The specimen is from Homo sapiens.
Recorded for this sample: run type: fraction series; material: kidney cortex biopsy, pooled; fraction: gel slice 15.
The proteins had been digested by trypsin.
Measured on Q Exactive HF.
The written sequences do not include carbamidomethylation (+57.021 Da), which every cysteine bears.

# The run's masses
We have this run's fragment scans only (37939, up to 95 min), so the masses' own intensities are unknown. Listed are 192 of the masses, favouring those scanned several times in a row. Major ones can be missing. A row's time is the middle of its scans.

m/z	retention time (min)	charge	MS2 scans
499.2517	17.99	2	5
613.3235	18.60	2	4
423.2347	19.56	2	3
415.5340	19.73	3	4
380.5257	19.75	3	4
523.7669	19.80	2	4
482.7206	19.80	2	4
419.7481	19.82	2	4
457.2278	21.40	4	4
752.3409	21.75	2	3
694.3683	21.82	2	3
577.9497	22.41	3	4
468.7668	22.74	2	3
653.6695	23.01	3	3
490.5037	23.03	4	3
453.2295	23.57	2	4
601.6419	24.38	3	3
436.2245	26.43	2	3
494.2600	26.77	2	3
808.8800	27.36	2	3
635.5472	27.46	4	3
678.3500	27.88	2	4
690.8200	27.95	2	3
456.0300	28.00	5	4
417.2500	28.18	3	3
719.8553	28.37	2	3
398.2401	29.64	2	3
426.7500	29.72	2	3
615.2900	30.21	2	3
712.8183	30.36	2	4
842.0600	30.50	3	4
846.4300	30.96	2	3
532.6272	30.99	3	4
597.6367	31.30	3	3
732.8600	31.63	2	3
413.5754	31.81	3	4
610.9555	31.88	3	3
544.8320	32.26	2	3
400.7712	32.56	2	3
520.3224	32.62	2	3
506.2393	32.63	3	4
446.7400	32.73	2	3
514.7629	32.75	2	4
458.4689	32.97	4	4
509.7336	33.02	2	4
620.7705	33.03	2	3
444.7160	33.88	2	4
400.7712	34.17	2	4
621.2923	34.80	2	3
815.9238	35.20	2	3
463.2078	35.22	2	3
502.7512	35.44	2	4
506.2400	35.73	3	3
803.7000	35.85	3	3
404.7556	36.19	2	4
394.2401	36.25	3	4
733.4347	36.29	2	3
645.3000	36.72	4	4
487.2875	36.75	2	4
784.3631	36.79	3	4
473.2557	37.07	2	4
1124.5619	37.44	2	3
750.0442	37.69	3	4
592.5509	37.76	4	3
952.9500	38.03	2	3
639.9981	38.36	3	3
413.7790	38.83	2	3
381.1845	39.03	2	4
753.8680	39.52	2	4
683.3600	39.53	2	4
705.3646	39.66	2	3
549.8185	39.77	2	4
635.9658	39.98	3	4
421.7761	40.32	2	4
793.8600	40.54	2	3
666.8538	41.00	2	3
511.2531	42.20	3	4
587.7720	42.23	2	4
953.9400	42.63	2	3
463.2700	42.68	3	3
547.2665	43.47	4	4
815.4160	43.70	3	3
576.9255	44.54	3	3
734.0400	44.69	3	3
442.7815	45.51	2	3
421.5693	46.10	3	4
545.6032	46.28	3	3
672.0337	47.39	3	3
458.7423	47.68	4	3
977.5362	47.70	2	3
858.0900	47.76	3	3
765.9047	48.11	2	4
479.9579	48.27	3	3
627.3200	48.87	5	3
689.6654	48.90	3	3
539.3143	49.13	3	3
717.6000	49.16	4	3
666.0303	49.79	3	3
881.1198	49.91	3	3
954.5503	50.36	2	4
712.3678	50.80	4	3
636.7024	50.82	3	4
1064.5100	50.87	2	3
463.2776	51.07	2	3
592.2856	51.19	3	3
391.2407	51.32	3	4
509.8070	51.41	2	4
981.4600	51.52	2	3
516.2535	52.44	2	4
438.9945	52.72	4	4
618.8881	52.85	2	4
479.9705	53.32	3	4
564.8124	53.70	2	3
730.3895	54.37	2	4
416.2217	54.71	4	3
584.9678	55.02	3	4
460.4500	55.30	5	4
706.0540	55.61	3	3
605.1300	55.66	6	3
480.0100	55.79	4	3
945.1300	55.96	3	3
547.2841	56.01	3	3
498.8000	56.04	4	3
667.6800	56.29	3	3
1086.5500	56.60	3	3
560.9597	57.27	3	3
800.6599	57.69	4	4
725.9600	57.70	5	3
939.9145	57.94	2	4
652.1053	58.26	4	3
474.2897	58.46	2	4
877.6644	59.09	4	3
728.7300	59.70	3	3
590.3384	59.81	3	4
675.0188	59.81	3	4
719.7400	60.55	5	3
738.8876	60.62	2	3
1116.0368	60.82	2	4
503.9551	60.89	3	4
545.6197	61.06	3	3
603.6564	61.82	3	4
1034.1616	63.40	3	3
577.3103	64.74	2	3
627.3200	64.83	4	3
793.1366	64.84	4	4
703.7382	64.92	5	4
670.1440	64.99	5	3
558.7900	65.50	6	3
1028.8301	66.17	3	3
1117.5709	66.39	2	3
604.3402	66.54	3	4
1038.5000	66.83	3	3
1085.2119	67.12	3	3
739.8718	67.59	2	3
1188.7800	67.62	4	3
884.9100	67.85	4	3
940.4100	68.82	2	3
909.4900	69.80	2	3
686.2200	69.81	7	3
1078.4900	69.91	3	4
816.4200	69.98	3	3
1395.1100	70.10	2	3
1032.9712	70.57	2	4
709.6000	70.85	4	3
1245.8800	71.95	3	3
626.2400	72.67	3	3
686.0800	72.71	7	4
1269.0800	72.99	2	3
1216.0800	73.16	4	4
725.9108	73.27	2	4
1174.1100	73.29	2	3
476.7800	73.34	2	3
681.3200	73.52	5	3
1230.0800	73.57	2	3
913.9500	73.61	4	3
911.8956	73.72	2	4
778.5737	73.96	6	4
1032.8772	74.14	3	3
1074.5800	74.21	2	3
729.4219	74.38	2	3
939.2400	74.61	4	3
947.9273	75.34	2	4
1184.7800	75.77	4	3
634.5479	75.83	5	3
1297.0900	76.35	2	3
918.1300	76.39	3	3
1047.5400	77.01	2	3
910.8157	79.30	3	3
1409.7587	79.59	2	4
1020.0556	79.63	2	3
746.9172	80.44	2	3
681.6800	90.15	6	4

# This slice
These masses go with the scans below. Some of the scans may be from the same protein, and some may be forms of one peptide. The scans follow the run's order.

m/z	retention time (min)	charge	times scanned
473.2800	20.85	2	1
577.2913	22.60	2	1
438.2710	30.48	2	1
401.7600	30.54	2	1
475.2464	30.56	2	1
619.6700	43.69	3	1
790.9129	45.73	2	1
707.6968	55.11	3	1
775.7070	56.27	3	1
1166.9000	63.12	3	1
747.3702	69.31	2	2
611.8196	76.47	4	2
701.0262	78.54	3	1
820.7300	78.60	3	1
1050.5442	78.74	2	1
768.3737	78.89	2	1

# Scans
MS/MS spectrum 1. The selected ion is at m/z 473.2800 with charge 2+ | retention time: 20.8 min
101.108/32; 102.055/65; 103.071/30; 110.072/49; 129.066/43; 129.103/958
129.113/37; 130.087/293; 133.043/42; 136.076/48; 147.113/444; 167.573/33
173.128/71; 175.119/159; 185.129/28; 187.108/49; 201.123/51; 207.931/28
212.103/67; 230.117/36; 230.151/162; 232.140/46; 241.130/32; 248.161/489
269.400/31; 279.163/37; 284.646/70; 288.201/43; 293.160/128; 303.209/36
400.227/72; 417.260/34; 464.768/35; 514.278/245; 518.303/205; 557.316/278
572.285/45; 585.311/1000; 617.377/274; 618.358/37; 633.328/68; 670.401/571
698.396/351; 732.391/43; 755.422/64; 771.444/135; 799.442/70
First choice: TRAANAITK - 0.90
Protein: Tropomodulin-3 (TMOD3, Q9NYL9)
Annotation:
* 585.311 = b6
* 129.103 = y1-H2O
* 670.401 = a7
* 248.161 = y2
* 147.113 = y1
* 698.396 = b7
* 130.087 = y1-NH3
* 557.316 = a6
* 514.278 = b5
* 230.151 = y2-H2O
* 771.444 = a8
* 293.160 = b6++
* 400.227 = b4
* 284.646 = b6-NH3++
* 799.442 = b8
* 129.113 = Imm-R
* 464.768 = precursor-NH3++
* 241.130 = b2-NH3
* 101.108 = Imm-K
* 185.129 = int AI

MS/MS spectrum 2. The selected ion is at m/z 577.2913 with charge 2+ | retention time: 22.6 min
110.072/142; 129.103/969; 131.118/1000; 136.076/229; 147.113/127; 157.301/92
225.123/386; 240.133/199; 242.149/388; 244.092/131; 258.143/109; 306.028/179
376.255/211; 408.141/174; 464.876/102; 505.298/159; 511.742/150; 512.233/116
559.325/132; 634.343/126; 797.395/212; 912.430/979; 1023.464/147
First choice: LQDYEEKTK - 0.99
Protein: Ezrin (EZR, P15311)
Annotation:
* 912.430 = y7
* 129.103 = y1-H2O
* 242.149 = b2
* 225.123 = b2-NH3
* 136.076 = Imm-Y
* 797.395 = y6
* 376.255 = y3
* 240.133 = int EK-H2O
* 408.141 = int DYE
* 505.298 = y4
* 511.742 = y8-H2O++
* 1023.464 = y8-NH3
* 244.092 = int QD
* 147.113 = y1
* 634.343 = y5
* 512.233 = y8-NH3++
* 258.143 = int EK

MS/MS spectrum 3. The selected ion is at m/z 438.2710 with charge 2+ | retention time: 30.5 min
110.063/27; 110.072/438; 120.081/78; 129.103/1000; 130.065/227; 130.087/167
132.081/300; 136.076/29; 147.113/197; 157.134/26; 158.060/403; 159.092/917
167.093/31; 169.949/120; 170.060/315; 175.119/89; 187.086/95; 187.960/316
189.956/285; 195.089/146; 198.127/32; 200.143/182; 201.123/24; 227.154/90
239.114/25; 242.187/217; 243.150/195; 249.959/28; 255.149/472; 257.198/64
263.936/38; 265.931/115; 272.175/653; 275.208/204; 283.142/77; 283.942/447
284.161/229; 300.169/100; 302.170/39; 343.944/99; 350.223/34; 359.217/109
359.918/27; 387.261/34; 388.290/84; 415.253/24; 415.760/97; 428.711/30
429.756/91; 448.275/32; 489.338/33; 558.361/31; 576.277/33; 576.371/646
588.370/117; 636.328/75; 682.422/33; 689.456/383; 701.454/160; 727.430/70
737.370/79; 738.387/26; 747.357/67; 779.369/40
First choice: WLSTLKK - 0.99
Protein: Gamma-butyrobetaine dioxygenase (BBOX1, O75936)
Annotation:
* 129.103 = y1-H2O
* 159.092 = Imm-W
* 272.175 = a2
* 576.371 = y5
* 689.456 = y6
* 284.161 = int LST-H2O
* 275.208 = y2
* 147.113 = y1
* 130.087 = y1-NH3
* 300.169 = b2
* 429.756 = precursor-NH3++
* 388.290 = y3
* 257.198 = y2-H2O
* 302.170 = int LST
* 489.338 = y4
* 558.361 = y5-H2O
* 415.253 = int LSTL

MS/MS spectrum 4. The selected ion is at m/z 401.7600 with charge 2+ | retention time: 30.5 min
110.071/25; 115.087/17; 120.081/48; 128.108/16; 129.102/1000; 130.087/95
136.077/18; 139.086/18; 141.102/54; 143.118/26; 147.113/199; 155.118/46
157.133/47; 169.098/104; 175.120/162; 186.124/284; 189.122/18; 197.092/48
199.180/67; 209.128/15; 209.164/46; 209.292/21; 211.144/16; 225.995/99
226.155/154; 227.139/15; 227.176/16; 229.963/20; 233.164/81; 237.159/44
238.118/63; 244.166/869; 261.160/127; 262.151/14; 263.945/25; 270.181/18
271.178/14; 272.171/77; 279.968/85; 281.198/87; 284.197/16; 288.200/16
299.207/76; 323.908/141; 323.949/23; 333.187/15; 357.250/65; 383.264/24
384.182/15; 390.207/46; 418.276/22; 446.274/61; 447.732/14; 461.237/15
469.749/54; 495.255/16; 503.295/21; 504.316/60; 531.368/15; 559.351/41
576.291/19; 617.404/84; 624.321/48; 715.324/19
First choice: GKIFIPK - 0.90
Protein: Tropomodulin-3 (TMOD3, Q9NYL9) (or a close relative)
Annotation:
* 129.102 = y1-H2O
* 244.166 = y2
* 186.124 = b2
* 147.113 = y1
* 226.155 = y2-H2O
* 261.160 = int IF
* 169.098 = b2-NH3
* 130.087 = y1-NH3
* 281.198 = b3-H2O
* 617.404 = y5
* 233.164 = int IF-CO
* 299.207 = b3
* 357.250 = y3
* 446.274 = b4
* 504.316 = y4
* 120.081 = Imm-F
* 211.144 = int IP
* 227.139 = y2-NH3
* 271.178 = b5-H2O++

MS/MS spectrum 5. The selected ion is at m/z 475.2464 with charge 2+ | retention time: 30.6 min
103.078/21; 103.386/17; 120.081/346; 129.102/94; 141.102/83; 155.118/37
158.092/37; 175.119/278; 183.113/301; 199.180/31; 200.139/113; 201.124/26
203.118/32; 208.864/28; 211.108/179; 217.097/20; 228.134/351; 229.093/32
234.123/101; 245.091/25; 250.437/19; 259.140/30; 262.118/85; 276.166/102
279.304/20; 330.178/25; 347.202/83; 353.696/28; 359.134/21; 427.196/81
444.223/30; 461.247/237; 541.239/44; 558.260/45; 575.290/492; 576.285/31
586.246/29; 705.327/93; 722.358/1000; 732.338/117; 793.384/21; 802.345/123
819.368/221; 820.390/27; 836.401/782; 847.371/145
First choice: INFNNATR - 0.99
Protein: Gamma-butyrobetaine dioxygenase (BBOX1, O75936)
Annotation:
* 722.358 = y6
* 836.401 = y7
* 575.290 = y5
* 228.134 = b2
* 120.081 = Imm-F
* 175.119 = y1
* 461.247 = y4
* 819.368 = y7-NH3
* 211.108 = b2-NH3
* 200.139 = a2
* 276.166 = y2
* 234.123 = int NF-CO
* 705.327 = y6-NH3
* 262.118 = int NF
* 347.202 = y3
* 558.260 = y5-NH3
* 158.092 = y1-NH3
* 229.093 = int NN
* 259.140 = y2-NH3
* 444.223 = y4-NH3
* 330.178 = y3-NH3

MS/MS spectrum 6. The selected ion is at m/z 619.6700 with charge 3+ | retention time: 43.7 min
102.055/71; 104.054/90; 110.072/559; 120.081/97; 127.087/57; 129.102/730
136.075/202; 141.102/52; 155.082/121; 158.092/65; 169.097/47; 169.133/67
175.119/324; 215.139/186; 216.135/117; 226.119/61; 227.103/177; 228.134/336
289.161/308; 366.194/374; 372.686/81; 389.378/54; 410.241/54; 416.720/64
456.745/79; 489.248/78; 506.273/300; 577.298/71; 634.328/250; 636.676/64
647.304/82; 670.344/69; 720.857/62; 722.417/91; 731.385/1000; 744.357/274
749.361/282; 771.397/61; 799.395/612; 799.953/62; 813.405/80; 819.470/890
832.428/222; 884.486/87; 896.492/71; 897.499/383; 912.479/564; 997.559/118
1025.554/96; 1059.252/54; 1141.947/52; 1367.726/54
First choice: RPVTSEELLTPGAPYAR - 0.99
Protein: DEP domain-containing mTOR-interacting protein (DEPTOR, Q8TB45)
Annotation:
* 731.385 = y7
* 799.395 = b7
* 912.479 = b8
* 366.194 = y7++
* 175.119 = y1
* 289.161 = y5++
* 506.273 = y4
* 634.328 = y6
* 832.428 = y8
* 136.075 = Imm-Y
* 215.139 = int LT
* 155.082 = int PG
* 1025.554 = b9
* 884.486 = a8
* 456.745 = b8++
* 489.248 = y4-NH3
* 102.055 = Imm-E
* 577.298 = y5
* 670.344 = b6
* 158.092 = y1-NH3
* 416.720 = y8++
* 771.397 = a7
* 226.119 = int PGA
* 127.087 = int PG-CO
* 141.102 = int AP-CO
* 169.097 = int AP

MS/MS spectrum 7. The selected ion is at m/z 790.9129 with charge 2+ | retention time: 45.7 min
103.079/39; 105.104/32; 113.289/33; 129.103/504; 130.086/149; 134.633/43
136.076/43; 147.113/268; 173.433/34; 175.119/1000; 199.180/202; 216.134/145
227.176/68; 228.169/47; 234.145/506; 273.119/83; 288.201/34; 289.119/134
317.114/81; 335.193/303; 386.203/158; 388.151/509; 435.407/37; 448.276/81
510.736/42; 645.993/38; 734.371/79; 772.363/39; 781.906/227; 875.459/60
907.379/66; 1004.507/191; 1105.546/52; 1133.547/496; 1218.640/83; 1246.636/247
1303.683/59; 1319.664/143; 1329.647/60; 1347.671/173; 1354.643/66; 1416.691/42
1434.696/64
First choice: ILSERFEEELTSK - 0.99
Protein: Succinyl-CoA:glutarate CoA-transferase (SUGCT, Q9HAC7)
Annotation:
* 234.145 = y2
* 129.103 = y1-H2O
* 1133.547 = b9
* 335.193 = y3
* 147.113 = y1
* 1246.636 = b10
* 781.906 = precursor-H2O++
* 199.180 = a2
* 1004.507 = b8
* 1347.671 = b11
* 130.086 = y1-NH3
* 216.134 = y2-H2O
* 1218.640 = a10
* 448.276 = y4
* 734.371 = y12++
* 227.176 = b2
* 1354.643 = y11
* 1434.696 = b12
* 875.459 = b7
* 1105.546 = a9
* 1416.691 = b12-H2O

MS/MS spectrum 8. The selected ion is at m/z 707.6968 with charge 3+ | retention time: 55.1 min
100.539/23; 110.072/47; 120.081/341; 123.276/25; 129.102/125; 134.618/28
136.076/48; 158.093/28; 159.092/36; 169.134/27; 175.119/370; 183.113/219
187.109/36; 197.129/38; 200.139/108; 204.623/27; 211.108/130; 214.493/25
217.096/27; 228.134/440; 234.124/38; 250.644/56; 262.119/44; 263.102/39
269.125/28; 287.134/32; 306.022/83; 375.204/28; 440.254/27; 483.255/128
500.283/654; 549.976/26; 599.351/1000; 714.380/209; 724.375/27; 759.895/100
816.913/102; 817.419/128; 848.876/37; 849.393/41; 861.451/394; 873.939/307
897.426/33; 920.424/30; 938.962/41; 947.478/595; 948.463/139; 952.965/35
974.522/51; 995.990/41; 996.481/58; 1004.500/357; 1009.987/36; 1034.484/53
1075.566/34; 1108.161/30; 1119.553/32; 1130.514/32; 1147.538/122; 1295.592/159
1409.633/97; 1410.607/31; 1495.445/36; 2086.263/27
First choice: INFNNATRDTIFDVPVER - 0.99
Protein: Gamma-butyrobetaine dioxygenase (BBOX1, O75936)
Annotation:
* 599.351 = y5
* 500.283 = y4
* 947.478 = y16++
* 228.134 = b2
* 861.451 = y7
* 175.119 = y1
* 1004.500 = y17++
* 120.081 = Imm-F
* 873.939 = y15++
* 714.380 = y6
* 211.108 = b2-NH3
* 483.255 = y4-NH3
* 817.419 = y14++ iso1
* 1147.538 = b10
* 200.139 = a2
* 816.913 = y14++
* 759.895 = y13++
* 250.644 = y4++
* 974.522 = y8
* 262.119 = int NF
* 995.990 = y17-NH3++
* 938.962 = y16-NH3++
* 263.102 = int FD
* 234.124 = int NF-CO
* 197.129 = int VP
* 1075.566 = y9
* 1119.553 = a10
* 1130.514 = b10-NH3
* 287.134 = y2-NH3
* 158.093 = y1-NH3
* 375.204 = b3
* 724.375 = y12++
* 169.134 = int VP-CO

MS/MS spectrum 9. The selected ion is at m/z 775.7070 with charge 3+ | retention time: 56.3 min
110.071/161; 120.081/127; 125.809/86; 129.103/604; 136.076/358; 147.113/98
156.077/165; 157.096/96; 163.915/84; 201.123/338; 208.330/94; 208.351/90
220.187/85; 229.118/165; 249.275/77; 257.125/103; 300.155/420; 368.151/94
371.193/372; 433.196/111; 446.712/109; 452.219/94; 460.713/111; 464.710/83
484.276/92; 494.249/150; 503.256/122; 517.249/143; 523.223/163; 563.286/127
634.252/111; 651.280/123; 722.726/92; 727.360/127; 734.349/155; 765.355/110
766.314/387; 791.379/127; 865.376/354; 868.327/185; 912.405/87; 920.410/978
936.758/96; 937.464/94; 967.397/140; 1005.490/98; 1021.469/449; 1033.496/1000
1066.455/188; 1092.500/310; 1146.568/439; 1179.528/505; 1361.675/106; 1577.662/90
First choice: YDDRAIGELLSAGVVDQHETH - 0.99
Protein: Succinyl-CoA:glutarate CoA-transferase (SUGCT, Q9HAC7)
Annotation:
* 1033.496 = b9
* 920.410 = b8
* 129.103 = int GV-CO
* 1179.528 = y11
* 1021.469 = y9
* 1146.568 = b10
* 300.155 = int IGE
* 766.314 = y6
* 371.193 = int AIGE
* 136.076 = Imm-Y
* 865.376 = y7
* 201.123 = int LS
* 1092.500 = y10
* 156.077 = y1
* 523.223 = y4
* 110.071 = Imm-H
* 734.349 = b6
* 517.249 = b9++
* 791.379 = b7
* 651.280 = y5
* 634.252 = y5-NH3
* 433.196 = y7++
* 460.713 = b8++
* 1361.675 = b13
* 257.125 = y2
* 157.096 = int GV
* 368.151 = y3-H2O

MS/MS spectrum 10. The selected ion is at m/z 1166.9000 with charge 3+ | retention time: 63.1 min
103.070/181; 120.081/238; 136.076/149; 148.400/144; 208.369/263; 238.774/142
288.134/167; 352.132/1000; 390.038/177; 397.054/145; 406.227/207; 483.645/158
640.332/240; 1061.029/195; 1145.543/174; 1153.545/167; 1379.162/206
First choice: M(ox)GFLYLTFYGHTWQVQDKIDANNVAYTTGK via the M+1 peak - 0.60
Protein: Gamma-butyrobetaine dioxygenase (BBOX1, O75936), if the peptide is right
Annotation:
* 352.132 = b3
* 640.332 = y6
* 120.081 = Imm-F
* 406.227 = y4
* 1379.162 = y24++
* 288.134 = b3-CH4SO
* 1153.545 = y11
* 136.076 = Imm-Y

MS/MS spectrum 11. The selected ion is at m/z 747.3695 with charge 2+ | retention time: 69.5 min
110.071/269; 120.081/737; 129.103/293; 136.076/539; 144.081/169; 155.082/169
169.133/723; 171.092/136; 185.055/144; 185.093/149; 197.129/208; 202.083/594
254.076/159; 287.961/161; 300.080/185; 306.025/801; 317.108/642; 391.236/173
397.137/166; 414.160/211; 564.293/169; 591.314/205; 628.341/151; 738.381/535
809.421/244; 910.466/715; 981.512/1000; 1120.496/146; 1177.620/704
First choice: SNDPVATAFAEMLK - 0.99
Protein: Tropomodulin-3 (TMOD3, Q9NYL9)
Annotation:
* 981.512 = y9
* 120.081 = Imm-F
* 169.133 = int PV-CO
* 910.466 = y8
* 1177.620 = y11
* 317.108 = b3
* 202.083 = b2
* 738.381 = y6
* 129.103 = y1-H2O
* 809.421 = y7
* 414.160 = b4
* 197.129 = int PV
* 591.314 = y5
* 300.080 = b3-NH3
* 391.236 = y3
* 397.137 = b4-NH3
* 185.055 = b2-NH3

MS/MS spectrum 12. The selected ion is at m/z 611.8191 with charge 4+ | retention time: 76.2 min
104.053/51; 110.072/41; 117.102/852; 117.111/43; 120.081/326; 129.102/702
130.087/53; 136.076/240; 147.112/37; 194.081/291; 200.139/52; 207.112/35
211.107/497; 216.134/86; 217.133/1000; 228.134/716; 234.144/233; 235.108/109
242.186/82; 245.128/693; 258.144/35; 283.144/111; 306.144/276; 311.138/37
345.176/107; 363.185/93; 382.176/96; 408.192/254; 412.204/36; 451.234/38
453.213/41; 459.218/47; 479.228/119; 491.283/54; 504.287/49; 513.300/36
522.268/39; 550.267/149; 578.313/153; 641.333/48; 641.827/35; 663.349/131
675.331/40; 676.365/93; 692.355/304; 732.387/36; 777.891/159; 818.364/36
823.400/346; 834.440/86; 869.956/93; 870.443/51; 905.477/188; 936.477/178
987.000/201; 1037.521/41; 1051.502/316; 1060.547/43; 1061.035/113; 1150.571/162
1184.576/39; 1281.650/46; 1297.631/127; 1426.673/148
First choice: VQPFYAALKEFVDLMNSKESK - 0.99
Protein: Gamma-butyrobetaine dioxygenase (BBOX1, O75936)
Annotation:
* 217.133 = int PF-CO
* 228.134 = b2
* 129.102 = y1-H2O
* 245.128 = int PF
* 211.107 = b2-NH3
* 823.400 = y7
* 120.081 = Imm-F
* 1051.502 = y9
* 692.355 = y6
* 306.144 = int YAA
* 408.192 = int PFY
* 136.076 = Imm-Y
* 234.144 = y2
* 987.000 = y17++
* 905.477 = y16++
* 936.477 = y8
* 1150.571 = y10
* 777.891 = y13++
* 578.313 = y5
* 550.267 = int PFYAA
* 1426.673 = y12
* 663.349 = int PFYAAL
* 1297.631 = y11
* 479.228 = int PFYA
* 283.144 = int FY-CO
* 235.108 = int YA
* 345.176 = y3-H2O
* 382.176 = int FYA
* 363.185 = y3
* 869.956 = y15++
* 834.440 = y14++
* 216.134 = y2-H2O
* 242.186 = int LK
* 491.283 = y4
* 130.087 = y1-NH3
* 200.139 = a2
* 104.053 = Imm-M
* 459.218 = int NSKE
* 1060.547 = y18++
* 453.213 = int FYAA
* 675.331 = y6-NH3
* 311.138 = int FY
* 147.112 = y1
* 412.204 = y7++
* 207.112 = int YA-CO
* 258.144 = int KE

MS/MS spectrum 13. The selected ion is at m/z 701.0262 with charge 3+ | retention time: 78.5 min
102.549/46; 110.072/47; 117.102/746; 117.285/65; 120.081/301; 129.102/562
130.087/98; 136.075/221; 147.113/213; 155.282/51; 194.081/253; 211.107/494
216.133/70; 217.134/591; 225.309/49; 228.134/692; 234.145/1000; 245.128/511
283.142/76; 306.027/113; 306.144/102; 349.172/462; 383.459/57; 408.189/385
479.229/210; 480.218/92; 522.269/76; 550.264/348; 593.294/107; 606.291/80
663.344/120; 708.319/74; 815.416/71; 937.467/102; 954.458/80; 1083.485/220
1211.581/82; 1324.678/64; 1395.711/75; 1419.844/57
Compared with scan 12, the neutral mass is about 343.19 Da lighter. The peaks in common include that scan's b2, y1 and y2. Shifted by that mass: scan 12's y6 to 349.172 (y3 here), y7 to 480.218 (y4 here), y8 to 593.294 (y5 here), y9 to 708.319 (y6 here), y11 to 954.458 (y8 here).
First choice: VQPFYAALKEFVDLMN(deam)SK - 0.99
Protein: Gamma-butyrobetaine dioxygenase (BBOX1, O75936)
Annotation:
* 234.145 = y2
* 228.134 = b2
* 217.134 = int PF-CO
* 129.102 = y1-H2O
* 245.128 = int PF
* 211.107 = b2-NH3
* 349.172 = y3
* 408.189 = int PFY
* 550.264 = int PFYAA
* 120.081 = Imm-F
* 136.075 = Imm-Y
* 1083.485 = y9
* 147.113 = y1
* 479.229 = int PFYA
* 663.344 = int PFYAAL
* 593.294 = y5
* 306.144 = int YAA
* 937.467 = y16++
* 130.087 = y1-NH3
* 480.218 = y4
* 1211.581 = y10
* 954.458 = y8
* 606.291 = y10++
* 1395.711 = y12
* 708.319 = y6
* 815.416 = y14++
* 216.133 = y2-H2O
* 1324.678 = y11

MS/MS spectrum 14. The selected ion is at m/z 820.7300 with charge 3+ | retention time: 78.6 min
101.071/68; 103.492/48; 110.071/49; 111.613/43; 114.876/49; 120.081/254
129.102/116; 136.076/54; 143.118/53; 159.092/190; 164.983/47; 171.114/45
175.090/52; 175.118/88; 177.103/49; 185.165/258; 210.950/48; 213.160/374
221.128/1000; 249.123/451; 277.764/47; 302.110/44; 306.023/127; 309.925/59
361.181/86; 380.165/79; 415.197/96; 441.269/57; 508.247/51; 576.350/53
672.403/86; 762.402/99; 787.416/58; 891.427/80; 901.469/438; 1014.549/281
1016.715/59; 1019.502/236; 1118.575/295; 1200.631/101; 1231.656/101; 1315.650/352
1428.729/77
First choice: TFMASEFLDWLVQEGEATTRK via the M+1 peak - 0.90
Protein: DEP domain-containing mTOR-interacting protein (DEPTOR, Q8TB45)
Annotation:
* 221.128 = a2
* 249.123 = b2
* 213.160 = int LV
* 1118.575 = y10
* 185.165 = int LV-CO
* 120.081 = Imm-F
* 1019.502 = y9
* 159.092 = Imm-W
* 129.102 = y1-H2O
* 1231.656 = y11
* 762.402 = y7
* 415.197 = int LDW
* 380.165 = b3
* 101.071 = Imm-Q
* 576.350 = y5
* 302.110 = int DW

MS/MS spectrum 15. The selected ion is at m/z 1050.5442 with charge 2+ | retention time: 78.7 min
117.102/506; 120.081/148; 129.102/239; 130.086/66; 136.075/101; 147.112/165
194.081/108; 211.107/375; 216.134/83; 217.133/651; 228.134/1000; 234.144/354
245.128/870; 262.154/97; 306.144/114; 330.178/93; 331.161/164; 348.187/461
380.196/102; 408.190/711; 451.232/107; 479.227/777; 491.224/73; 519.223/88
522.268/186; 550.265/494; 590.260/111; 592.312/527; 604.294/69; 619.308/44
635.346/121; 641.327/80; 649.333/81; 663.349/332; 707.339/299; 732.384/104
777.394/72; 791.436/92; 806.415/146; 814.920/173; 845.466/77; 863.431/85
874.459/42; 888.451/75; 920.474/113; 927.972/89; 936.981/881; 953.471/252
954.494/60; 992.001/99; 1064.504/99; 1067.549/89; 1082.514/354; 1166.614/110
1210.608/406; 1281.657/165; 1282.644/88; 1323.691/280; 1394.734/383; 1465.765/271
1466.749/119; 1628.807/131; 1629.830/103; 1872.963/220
Against scan 13, the neutral mass is about 0.98 Da lighter. Recurring here: that scan's b2, y1 and y2. Shifted by that mass: that scan's y3 to 348.187, y4 to 479.227, y5 to 592.312, y6 to 707.339, y8 to 953.471.
First choice: VQPFYAALKEFVDLMNSK - 0.99
Protein: Gamma-butyrobetaine dioxygenase (BBOX1, O75936)
Annotation:
* 228.134 = b2
* 936.981 = y16++
* 245.128 = int PF
* 479.227 = y4
* 408.190 = int PFY
* 217.133 = int PF-CO
* 592.312 = y5
* 550.265 = int PFYAA
* 348.187 = y3
* 1210.608 = y10
* 1394.734 = y12
* 211.107 = b2-NH3
* 234.144 = y2
* 1082.514 = y9
* 663.349 = int PFYAAL
* 707.339 = y6
* 1323.691 = y11
* 1465.765 = y13
* 953.471 = y8
* 129.102 = y1-H2O
* 1872.963 = y16
* 814.920 = y14++
* 147.112 = y1
* 331.161 = y3-NH3
* 120.081 = Imm-F
* 806.415 = y7
* 306.144 = int YAA
* 136.075 = Imm-Y
* 1064.504 = y9-H2O
* 992.001 = y17-H2O++
* 330.178 = y3-H2O
* 927.972 = y16-H2O++
* 216.134 = y2-H2O
* 888.451 = y15++
* 777.394 = b7
* 130.086 = y1-NH3

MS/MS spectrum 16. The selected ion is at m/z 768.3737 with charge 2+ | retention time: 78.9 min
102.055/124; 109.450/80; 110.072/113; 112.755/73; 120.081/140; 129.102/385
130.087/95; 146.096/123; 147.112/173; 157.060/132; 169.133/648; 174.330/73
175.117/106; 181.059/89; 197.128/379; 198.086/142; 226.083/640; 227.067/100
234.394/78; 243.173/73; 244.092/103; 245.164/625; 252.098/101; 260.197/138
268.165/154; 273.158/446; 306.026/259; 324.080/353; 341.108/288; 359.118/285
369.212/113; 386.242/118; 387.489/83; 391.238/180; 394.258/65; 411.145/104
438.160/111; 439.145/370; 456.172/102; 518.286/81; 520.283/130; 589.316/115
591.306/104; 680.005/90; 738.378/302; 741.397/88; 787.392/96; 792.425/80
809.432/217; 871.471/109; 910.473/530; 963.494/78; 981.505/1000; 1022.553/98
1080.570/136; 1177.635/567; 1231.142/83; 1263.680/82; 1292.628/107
Relative to scan 11, the neutral mass is about 42.01 Da heavier. The peaks in common include scan 11's y3, y5, y6, y7, y8, y9 and y11. Moved by the same mass: scan 11's b2 to 244.092, b3 to 359.118, b4 to 456.172.
First choice: (ac)-SNDPVATAFAEMLK - 0.85
Protein: Tropomodulin-3 (TMOD3, Q9NYL9)
Annotation:
* 981.505 = y9
* 169.133 = int PV-CO
* 226.083 = b2-H2O
* 1177.635 = y11
* 910.473 = y8
* 129.102 = y1-H2O
* 197.128 = int PV
* 439.145 = b4-NH3
* 738.378 = y6
* 341.108 = b3-H2O
* 359.118 = b3
* 809.432 = y7
* 391.238 = y3
* 147.112 = y1
* 268.165 = int PVA
* 120.081 = Imm-F
* 260.197 = y2
* 1080.570 = y10
* 520.283 = y4
* 102.055 = a1
* 589.316 = y11++
* 369.212 = int PVAT
* 438.160 = b4-H2O
* 591.306 = y5
* 244.092 = b2
* 456.172 = b4
* 227.067 = b2-NH3
* 130.087 = y1-NH3
* 963.494 = y9-H2O
* 243.173 = y2-NH3

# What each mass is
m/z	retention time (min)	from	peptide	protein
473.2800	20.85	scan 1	TRAANAITK	TMOD3
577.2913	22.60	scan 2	LQDYEEKTK	EZR
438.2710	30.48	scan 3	WLSTLKK	BBOX1
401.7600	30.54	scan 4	GKIFIPK	TMOD3 (or a close relative)
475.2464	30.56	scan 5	INFNNATR	BBOX1
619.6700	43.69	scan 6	RPVTSEELLTPGAPYAR	DEPTOR
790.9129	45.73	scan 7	ILSERFEEELTSK	SUGCT
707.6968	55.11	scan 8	INFNNATRDTIFDVPVER	BBOX1
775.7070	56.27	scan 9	YDDRAIGELLSAGVVDQHETH	SUGCT
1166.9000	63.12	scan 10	M(ox)GFLYLTFYGHTWQVQDKIDANNVAYTTGK via the M+1 peak (uncertain)	BBOX1, if the peptide is right
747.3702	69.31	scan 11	SNDPVATAFAEMLK	TMOD3
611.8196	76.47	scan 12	VQPFYAALKEFVDLMNSKESK	BBOX1
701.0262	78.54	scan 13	VQPFYAALKEFVDLMN(deam)SK	BBOX1
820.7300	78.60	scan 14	TFMASEFLDWLVQEGEATTRK via the M+1 peak	DEPTOR
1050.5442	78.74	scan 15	VQPFYAALKEFVDLMNSK	BBOX1
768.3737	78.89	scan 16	(ac)-SNDPVATAFAEMLK	TMOD3

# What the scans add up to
- Scans 1, 4, 11 and 16: 3 peptides of Tropomodulin-3 (TMOD3, Q9NYL9). These scans cover residues 95-101, 239-252 and 329-337 of its 352 residues. 1 of the peptides could also come from a close relative.
- Scans 3, 5, 8, 12, 13 and 15: 5 peptides of Gamma-butyrobetaine dioxygenase (BBOX1, O75936). These scans cover residues 140-146 and 289-327 of its 387 residues. Scan 10 may belong here too.
- Scans 6 and 14: 2 peptides of DEP domain-containing mTOR-interacting protein (DEPTOR, Q8TB45). These scans cover residues 164-184 and 312-328 of its 409 residues.
- Scans 7 and 9: 2 peptides of Succinyl-CoA:glutarate CoA-transferase (SUGCT, Q9HAC7). These scans cover residues 325-337 and 418-438 of its 438 residues.